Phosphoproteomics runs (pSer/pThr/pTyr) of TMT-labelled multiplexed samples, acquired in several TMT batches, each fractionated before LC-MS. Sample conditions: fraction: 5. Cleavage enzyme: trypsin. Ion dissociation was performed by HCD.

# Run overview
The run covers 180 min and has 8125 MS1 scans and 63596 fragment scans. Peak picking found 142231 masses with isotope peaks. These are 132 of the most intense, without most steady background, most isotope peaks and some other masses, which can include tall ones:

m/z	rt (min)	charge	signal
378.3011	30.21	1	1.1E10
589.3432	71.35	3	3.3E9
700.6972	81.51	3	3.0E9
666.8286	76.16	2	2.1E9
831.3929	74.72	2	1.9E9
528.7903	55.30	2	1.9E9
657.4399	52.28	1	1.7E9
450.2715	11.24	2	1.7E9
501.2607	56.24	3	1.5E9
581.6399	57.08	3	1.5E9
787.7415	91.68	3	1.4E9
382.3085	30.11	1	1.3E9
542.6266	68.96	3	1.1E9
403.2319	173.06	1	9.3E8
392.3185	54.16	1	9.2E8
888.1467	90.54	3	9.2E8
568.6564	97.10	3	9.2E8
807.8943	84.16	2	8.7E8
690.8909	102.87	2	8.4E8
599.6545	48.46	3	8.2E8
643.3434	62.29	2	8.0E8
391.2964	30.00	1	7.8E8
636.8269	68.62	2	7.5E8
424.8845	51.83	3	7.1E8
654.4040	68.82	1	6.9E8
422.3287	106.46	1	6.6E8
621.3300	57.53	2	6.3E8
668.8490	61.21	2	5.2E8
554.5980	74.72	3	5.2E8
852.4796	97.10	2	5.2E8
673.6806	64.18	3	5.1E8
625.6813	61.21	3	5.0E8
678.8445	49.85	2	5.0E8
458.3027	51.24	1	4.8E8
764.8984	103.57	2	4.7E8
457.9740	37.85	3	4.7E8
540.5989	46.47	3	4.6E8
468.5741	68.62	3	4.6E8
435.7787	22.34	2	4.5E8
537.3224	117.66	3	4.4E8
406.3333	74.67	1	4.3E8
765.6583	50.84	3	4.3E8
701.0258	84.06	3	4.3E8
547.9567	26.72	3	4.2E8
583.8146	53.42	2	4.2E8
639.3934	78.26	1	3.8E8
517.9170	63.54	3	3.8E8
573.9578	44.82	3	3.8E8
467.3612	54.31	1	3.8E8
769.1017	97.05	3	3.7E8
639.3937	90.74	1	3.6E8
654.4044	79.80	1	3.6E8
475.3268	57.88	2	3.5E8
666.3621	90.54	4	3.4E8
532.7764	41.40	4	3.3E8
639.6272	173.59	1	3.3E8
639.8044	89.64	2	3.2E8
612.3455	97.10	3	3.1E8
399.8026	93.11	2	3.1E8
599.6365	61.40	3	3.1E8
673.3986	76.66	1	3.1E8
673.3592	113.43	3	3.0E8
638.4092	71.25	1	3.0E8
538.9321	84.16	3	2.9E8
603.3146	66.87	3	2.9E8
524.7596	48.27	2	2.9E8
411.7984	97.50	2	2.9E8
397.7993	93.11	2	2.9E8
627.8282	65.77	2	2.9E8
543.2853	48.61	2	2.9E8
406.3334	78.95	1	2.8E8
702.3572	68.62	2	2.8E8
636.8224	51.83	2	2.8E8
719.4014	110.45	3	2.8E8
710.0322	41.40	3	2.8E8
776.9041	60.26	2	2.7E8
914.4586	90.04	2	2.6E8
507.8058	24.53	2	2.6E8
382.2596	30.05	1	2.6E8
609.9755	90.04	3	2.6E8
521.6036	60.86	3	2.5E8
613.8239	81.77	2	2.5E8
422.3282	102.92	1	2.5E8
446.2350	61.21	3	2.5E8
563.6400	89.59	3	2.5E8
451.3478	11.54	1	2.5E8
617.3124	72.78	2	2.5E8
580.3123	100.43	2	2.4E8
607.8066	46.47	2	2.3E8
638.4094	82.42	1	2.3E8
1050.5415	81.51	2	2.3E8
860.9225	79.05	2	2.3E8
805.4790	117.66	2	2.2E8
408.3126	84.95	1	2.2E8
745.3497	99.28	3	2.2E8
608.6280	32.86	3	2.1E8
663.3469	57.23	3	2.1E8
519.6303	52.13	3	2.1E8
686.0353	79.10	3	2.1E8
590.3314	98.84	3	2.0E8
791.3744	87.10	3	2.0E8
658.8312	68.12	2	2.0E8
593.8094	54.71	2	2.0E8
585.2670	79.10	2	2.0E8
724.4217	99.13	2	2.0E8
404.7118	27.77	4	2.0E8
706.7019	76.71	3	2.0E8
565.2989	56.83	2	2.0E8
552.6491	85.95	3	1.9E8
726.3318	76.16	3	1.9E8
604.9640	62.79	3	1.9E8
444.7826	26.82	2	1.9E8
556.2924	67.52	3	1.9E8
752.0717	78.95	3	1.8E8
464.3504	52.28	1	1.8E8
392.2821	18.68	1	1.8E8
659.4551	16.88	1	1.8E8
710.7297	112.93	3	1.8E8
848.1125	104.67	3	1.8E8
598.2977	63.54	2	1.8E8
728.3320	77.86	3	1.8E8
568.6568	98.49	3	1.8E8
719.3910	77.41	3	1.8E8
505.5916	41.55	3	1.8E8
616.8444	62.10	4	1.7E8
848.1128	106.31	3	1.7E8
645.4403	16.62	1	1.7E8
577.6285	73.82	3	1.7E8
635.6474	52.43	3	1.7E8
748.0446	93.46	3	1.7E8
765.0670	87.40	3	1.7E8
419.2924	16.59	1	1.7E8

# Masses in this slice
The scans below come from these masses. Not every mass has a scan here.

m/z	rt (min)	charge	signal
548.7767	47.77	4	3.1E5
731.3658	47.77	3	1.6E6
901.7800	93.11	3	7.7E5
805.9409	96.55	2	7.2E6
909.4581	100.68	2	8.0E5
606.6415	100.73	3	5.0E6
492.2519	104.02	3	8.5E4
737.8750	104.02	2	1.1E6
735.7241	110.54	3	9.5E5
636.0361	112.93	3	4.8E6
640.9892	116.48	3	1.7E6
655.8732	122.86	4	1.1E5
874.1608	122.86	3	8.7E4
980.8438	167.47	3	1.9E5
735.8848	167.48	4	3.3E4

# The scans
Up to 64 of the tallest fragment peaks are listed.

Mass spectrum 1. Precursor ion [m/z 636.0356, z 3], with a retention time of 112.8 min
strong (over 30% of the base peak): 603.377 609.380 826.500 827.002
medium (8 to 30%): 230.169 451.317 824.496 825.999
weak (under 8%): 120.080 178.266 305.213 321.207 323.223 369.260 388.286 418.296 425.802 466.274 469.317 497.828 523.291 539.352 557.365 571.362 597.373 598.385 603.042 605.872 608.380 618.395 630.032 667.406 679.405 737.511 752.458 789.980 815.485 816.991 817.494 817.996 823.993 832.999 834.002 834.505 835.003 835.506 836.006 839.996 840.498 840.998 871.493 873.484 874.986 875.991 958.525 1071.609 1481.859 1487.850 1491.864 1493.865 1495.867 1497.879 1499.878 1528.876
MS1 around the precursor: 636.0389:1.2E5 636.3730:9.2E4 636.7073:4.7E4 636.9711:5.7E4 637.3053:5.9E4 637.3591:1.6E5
Rank 1: [TMTpro]-K[TMTpro]LSGFS[Phospho]FK[TMTpro]
Estimated confidence: 0.99
Annotated peaks:
immonium F	120.080
tag ion	305.213
b1^2+	369.260
b2^2+	425.802
y1	451.317
b3^2+	469.317
b4^2+	497.828
b5^2+	571.362
y2	598.385
precursor-H3PO4^3+	603.377
b6-H3PO4^2+	605.872
precursor-H2O^3+	630.032
y3-H3PO4	667.406
b7-H3PO4^2+	679.405
b1	737.511
y5-H3PO4	871.493
y6-H3PO4	958.525
y7-H3PO4	1071.609

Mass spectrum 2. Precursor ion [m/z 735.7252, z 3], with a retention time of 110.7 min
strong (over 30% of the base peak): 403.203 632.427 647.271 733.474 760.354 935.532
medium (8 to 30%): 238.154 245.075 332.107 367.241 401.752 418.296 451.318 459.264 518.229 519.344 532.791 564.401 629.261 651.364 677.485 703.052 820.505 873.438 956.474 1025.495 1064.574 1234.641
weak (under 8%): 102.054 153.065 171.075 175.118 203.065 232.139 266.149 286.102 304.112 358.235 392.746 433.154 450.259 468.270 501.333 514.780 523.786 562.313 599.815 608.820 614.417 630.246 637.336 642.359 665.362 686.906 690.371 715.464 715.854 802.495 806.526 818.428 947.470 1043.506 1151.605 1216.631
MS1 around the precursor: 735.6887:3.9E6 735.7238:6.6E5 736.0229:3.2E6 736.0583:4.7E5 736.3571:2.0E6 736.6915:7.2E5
Rank 1: [TMTpro]-AGEQQET[Phospho]ASLELLK[TMTpro]
Estimated confidence: 0.50
Alternative assignments: [TMTpro]-AGEQQETAS[Phospho]LELLK[TMTpro], 0.40
Annotated peaks, assuming the first:
immonium E	102.054
y1	451.318
b3	562.313
y2	564.401
y3	677.485
b4	690.371
y4	806.526
b5	818.428
b6	947.470

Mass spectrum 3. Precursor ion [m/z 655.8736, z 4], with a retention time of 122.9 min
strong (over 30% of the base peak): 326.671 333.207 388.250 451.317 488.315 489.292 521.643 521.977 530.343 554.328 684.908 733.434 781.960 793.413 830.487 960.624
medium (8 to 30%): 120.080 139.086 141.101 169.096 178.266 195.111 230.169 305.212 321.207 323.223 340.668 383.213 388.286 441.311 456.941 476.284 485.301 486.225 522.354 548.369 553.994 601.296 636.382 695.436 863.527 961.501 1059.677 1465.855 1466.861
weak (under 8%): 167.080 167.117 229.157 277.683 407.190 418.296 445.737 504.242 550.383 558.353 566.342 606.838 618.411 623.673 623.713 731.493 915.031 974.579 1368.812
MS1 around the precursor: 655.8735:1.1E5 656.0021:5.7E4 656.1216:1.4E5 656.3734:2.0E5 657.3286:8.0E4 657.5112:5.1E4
Rank 1: [TMTpro]-T[Phospho]PPLPAPPPPPDIRPLEK[TMTpro]
Estimated confidence: 0.99
Annotated peaks:
int. PA-CO	141.101
int. PP-CO	167.117
int. PA	169.096
int. PP	195.111
tag ion	305.212
int. PPPD	407.190
y1	451.317
y9^3+	456.941
int. PPLPA	476.284
b2-H3PO4	485.301
b1	486.225
y10^3+	489.292
int. PPPPD	504.242
y11^3+	521.643
y11^3+ iso1	521.977
y6^2+	530.343
y12^3+	553.994
y12^3+ iso1	554.328
int. PPPPPD	601.296
y8^2+	636.382
y9^2+	684.908
b4-H3PO4	695.436
y10^2+	733.434
y11^2+	781.960
b4	793.413
y12^2+	830.487
b6-H3PO4	863.527
b6	961.501
y6	1059.677
y9	1368.812
y10	1465.855
y10 iso1	1466.861

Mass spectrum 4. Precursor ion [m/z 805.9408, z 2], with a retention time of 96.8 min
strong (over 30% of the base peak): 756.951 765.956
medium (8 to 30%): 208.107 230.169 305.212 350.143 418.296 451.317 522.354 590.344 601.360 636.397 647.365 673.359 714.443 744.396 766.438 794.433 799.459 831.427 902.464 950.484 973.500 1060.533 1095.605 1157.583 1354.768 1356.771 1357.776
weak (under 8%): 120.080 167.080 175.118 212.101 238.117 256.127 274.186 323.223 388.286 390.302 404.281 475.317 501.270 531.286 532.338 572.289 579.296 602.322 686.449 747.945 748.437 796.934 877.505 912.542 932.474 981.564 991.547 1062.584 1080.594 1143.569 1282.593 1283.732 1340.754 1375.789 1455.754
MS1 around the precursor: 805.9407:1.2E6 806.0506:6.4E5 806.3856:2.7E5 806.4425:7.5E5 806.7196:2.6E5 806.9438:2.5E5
Rank 1: no reliable match

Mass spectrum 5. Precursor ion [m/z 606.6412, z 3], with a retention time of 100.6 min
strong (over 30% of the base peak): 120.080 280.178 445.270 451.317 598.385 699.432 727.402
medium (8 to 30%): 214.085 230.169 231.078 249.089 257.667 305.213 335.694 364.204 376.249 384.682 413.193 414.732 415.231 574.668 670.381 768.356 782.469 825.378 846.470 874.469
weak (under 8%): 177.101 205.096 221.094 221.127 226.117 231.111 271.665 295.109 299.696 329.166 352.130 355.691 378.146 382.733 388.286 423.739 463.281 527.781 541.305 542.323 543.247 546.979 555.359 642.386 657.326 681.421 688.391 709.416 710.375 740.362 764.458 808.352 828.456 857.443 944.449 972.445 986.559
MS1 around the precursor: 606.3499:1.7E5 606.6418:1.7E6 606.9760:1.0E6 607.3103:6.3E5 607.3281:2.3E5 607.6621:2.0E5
Rank 1: [TMTpro]-AS[Phospho]PQGFM[Oxidation]TFK[TMTpro]
Estimated confidence: 0.99
Annotated peaks:
immonium F	120.080
int. GF-CO	177.101
int. GF	205.096
int. M[Oxidation]T-CO	221.094
int. PQ	226.117
int. M[Oxidation]T-H2O	231.078
int. M[Oxidation]T	249.089
int. FM[Oxidation]	295.109
y2^2+	299.696
tag ion	305.213
int. GFM[Oxidation]	352.130
b1	376.249
y4-H2O^2+	414.732
y4^2+	423.739
b2-H3PO4	445.270
y1	451.317
b3-H3PO4	542.323
b2	543.247
y2	598.385
b4-H3PO4	670.381
y3-H2O	681.421
y3	699.432
b5-H3PO4	727.402
a4	740.362
b4	768.356
y4-CH4SO	782.469
b5-NH3	808.352
b5	825.378
y4-H2O	828.456
y4	846.470
b6-H3PO4	874.469
a6	944.449
b6	972.445
y6-CH4SO	986.559

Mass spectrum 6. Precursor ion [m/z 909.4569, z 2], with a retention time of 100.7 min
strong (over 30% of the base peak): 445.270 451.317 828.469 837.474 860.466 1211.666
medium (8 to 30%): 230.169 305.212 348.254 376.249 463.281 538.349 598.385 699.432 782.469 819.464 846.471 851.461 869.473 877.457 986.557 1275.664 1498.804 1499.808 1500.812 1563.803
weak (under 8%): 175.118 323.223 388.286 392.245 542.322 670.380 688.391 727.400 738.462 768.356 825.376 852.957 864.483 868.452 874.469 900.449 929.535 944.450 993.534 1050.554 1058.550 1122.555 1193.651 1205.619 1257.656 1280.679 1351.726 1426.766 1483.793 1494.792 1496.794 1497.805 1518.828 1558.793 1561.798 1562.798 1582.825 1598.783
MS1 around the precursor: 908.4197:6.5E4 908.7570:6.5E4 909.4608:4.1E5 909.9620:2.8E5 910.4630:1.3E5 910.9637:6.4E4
The same neutral mass as scan 5, in a different charge state and at about the same time. Recurring here: that scan's b1, b4, b5, y1, y2, y3 and y4.
Rank 1: [TMTpro]-AS[Phospho]PQGFM[Oxidation]TFK[TMTpro]
Estimated confidence: 0.99
Annotated peaks:
tag ion	305.212
a1	348.254
b1	376.249
b2-H3PO4	445.270
y1	451.317
b3-H3PO4	542.322
y2	598.385
b4-H3PO4	670.380
y3	699.432
b5-H3PO4	727.400
b4	768.356
y4-CH4SO	782.469
b5	825.376
y4	846.471
precursor-H3PO4^2+	860.466
b6-H3PO4	874.469
precursor-CH4SO^2+	877.457
precursor-H2O^2+	900.449
y5-CH4SO	929.535
y6-CH4SO	986.557
y5	993.534
y6	1050.554
b8-H3PO4	1122.555
y8-CH4SO	1211.666
y8-H2O	1257.656
y8	1275.664

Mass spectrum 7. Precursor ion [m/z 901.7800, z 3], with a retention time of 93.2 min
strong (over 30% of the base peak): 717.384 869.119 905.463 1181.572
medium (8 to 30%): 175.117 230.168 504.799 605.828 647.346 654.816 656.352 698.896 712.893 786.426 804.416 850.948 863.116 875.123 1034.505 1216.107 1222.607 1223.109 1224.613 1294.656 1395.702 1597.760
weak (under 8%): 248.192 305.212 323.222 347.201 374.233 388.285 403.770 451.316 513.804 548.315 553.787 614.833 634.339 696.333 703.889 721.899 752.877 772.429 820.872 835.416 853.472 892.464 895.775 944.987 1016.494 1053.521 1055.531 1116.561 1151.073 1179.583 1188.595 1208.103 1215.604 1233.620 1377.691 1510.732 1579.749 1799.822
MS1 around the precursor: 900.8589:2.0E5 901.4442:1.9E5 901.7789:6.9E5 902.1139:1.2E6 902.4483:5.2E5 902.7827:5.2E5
Rank 1: [TMTpro]-S[Phospho]K[TMTpro]SDSDTLFETSPSSVATR
Estimated confidence: 0.99
Annotated peaks:
y1	175.117
tag ion	305.212
y3	347.201
b2-H3PO4^2+	403.770
b4-H3PO4^2+	504.799
b5-H3PO4^2+	548.315
b4^2+	553.787
b6-H3PO4^2+	605.828
b6^2+	654.816
b7-H3PO4^2+	656.352
b7-H2O^2+	696.333
b8-H3PO4^2+	712.893
y7	717.384
b8-H2O^2+	752.877
b9-H3PO4^2+	786.426
y8	804.416
b9^2+	835.416
b10-H3PO4^2+	850.948
precursor-H3PO4^3+	869.119
precursor-H2O^3+	895.775
y9	905.463
b12-H3PO4^2+	944.987
y10-H2O	1016.494
y10	1034.505
y18^2+	1116.561
y11	1181.572
y12	1294.656
y13-H2O	1377.691
y13	1395.702
y14	1510.732
y15-H2O	1579.749
y15	1597.760
y17	1799.822

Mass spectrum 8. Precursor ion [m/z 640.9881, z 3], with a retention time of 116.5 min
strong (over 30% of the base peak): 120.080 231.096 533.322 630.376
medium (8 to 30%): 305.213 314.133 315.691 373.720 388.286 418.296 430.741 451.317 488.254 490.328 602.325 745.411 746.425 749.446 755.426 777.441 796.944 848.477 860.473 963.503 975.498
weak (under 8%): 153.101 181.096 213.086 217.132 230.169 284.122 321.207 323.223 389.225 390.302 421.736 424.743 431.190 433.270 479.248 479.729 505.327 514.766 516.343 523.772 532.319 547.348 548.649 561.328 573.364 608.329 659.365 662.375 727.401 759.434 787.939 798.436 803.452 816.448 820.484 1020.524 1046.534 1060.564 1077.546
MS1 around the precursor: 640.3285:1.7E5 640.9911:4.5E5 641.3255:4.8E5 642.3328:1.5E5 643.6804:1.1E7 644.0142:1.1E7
Rank 1: [TMTpro]-LDPFADGGK[TMTpro]T[Phospho]PD
Estimated confidence: 0.99
Annotated peaks:
immonium F	120.080
y2-H2O	213.086
y2	231.096
tag ion	305.213
y3-H3PO4	314.133
y4-H3PO4^2+	373.720
a1	390.302
b1	418.296
y6-H3PO4^2+	430.741
int. DPFA	431.190
y6^2+	479.729
y7-H3PO4^2+	488.254
int. GK[TMTpro]	490.328
a2	505.327
y8-H3PO4^2+	523.772
b2	533.322
int. GGK[TMTpro]	547.348
precursor-H3PO4^3+	608.329
b3	630.376
int. DGGK[TMTpro]	662.375
y4-H3PO4	746.425
a4	749.446
b9^2+	755.426
b4-H2O	759.434
b4	777.441
b10-H3PO4^2+	796.944
y5-H3PO4	803.452
a5	820.484
b5	848.477
y6-H3PO4	860.473
b6	963.503
y7-H3PO4	975.498
b7	1020.524
y8-H3PO4	1046.534
b8	1077.546

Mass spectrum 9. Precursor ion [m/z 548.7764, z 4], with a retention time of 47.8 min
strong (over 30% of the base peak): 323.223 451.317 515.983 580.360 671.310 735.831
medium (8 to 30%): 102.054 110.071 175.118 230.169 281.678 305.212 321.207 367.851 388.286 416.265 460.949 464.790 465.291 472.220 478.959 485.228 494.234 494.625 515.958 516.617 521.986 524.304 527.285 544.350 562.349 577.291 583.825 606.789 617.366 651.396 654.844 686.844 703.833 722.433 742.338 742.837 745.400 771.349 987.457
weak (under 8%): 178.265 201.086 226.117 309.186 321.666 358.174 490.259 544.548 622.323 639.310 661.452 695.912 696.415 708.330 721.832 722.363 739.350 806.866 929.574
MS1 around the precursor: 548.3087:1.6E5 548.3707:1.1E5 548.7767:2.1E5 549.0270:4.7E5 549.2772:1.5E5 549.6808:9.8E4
Rank 1: [TMTpro]-RT[Phospho]PTM[Oxidation]PQEEAAEK[TMTpro]
Estimated confidence: 0.98
Annotated peaks:
immonium E	102.054
int. EA	201.086
int. PQ	226.117
y2-H2O^2+	281.678
tag ion	305.212
b3-H3PO4^2+	321.207
b2^2+	321.666
y1	451.317
b5-H2O^2+	485.228
b5^2+	494.234
b2-H3PO4	544.350
y2-H2O	562.349
y2	580.360
b7^2+	606.789
b8-H3PO4^2+	622.323
y3	651.396
b8^2+	671.310
b9-H3PO4^2+	686.844
y4	722.433
b9^2+	735.831
b10^2+	771.349
b11^2+	806.866
b5	987.457

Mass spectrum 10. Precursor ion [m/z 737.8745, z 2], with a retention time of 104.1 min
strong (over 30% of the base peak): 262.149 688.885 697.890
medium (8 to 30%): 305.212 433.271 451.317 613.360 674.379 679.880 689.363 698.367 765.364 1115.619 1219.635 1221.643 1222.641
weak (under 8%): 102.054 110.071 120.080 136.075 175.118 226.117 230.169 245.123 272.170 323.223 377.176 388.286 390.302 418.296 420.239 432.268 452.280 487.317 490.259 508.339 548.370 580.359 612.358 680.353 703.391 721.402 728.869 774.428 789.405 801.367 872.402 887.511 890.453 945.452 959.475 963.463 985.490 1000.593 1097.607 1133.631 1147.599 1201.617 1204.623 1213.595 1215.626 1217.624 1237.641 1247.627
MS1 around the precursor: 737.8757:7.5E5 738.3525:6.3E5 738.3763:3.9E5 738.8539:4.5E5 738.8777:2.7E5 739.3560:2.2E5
Rank 1: [TMTpro]-LS[Phospho]TDAILDSR
Estimated confidence: 0.99
Annotated peaks:
y1	175.118
y2-NH3	245.123
y2	262.149
tag ion	305.212
y3	377.176
a1	390.302
b1	418.296
b2-H3PO4	487.317
y4	490.259
y6	674.379
precursor-H3PO4^2+	688.885
b4-H3PO4	703.391
precursor-H2O^2+	728.869
b5-H3PO4	774.428
y7	789.405
b4	801.367
b5	872.402
b6-H3PO4	887.511
y8	890.453
y9-H3PO4	959.475
b6	985.490
b7-H3PO4	1000.593
b8-H3PO4	1115.619
b8	1213.595

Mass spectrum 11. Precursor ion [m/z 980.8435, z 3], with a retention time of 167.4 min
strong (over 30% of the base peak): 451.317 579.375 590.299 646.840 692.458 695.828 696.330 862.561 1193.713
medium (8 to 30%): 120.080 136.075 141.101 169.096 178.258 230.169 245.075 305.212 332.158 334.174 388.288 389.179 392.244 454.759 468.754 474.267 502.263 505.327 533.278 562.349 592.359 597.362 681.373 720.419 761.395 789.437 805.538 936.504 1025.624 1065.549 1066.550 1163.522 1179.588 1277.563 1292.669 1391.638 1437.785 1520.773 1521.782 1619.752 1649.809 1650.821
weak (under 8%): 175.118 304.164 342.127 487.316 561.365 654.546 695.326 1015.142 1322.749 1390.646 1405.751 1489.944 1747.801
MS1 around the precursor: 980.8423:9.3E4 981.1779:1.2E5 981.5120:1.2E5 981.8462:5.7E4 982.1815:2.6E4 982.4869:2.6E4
Rank 1: [TMTpro]-SLSQS[Phospho]FENLLDEPAYGLIQK[TMTpro]
Estimated confidence: 0.99
Annotated peaks:
immonium F	120.080
immonium Y	136.075
int. PA-CO	141.101
int. PA	169.096
int. DE	245.075
tag ion	305.212
int. PAY	332.158
int. YGL	334.174
int. DEP	342.127
int. PAYG	389.179
b1	392.244
y1	451.317
b2-H2O	487.316
int. PAYGL	502.263
b2	505.327
y2-H2O	561.365
y2-NH3	562.349
y2	579.375
b3	592.359
y8^2+	597.362
y3	692.458
b4	720.419
b5-H3PO4	789.437
y4	805.538
y5	862.561
b6-H3PO4	936.504
y6	1025.624
b7-H3PO4	1065.549
b7-H3PO4 iso1	1066.550
b7	1163.522
b8-H3PO4	1179.588
y8	1193.713
b8	1277.563
b9-H3PO4	1292.669
y9	1322.749
b9	1390.646
b9 iso1	1391.638
b10-H3PO4	1405.751
y10	1437.785
b11-H3PO4	1520.773
b11-H3PO4 iso1	1521.782
b12-H3PO4	1649.809
b12-H3PO4 iso1	1650.821
b12	1747.801

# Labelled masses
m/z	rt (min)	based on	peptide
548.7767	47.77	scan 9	[TMTpro]-RT[Phospho]PTM[Oxidation]PQEEAAEK[TMTpro]
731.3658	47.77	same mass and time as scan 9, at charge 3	[TMTpro]-RT[Phospho]PTM[Oxidation]PQEEAAEK[TMTpro]
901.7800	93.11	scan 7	[TMTpro]-S[Phospho]K[TMTpro]SDSDTLFETSPSSVATR
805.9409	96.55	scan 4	unknown
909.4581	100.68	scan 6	[TMTpro]-AS[Phospho]PQGFM[Oxidation]TFK[TMTpro]
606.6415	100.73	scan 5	[TMTpro]-AS[Phospho]PQGFM[Oxidation]TFK[TMTpro]
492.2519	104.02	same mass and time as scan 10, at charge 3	[TMTpro]-LS[Phospho]TDAILDSR
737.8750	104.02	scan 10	[TMTpro]-LS[Phospho]TDAILDSR
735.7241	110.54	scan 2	[TMTpro]-AGEQQET[Phospho]ASLELLK[TMTpro] (site uncertain)
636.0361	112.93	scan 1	[TMTpro]-K[TMTpro]LSGFS[Phospho]FK[TMTpro]
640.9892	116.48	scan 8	[TMTpro]-LDPFADGGK[TMTpro]T[Phospho]PD
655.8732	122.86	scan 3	[TMTpro]-T[Phospho]PPLPAPPPPPDIRPLEK[TMTpro]
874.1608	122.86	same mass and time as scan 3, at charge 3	[TMTpro]-T[Phospho]PPLPAPPPPPDIRPLEK[TMTpro]
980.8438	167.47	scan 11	[TMTpro]-SLSQS[Phospho]FENLLDEPAYGLIQK[TMTpro]
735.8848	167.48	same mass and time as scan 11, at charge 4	[TMTpro]-SLSQS[Phospho]FENLLDEPAYGLIQK[TMTpro]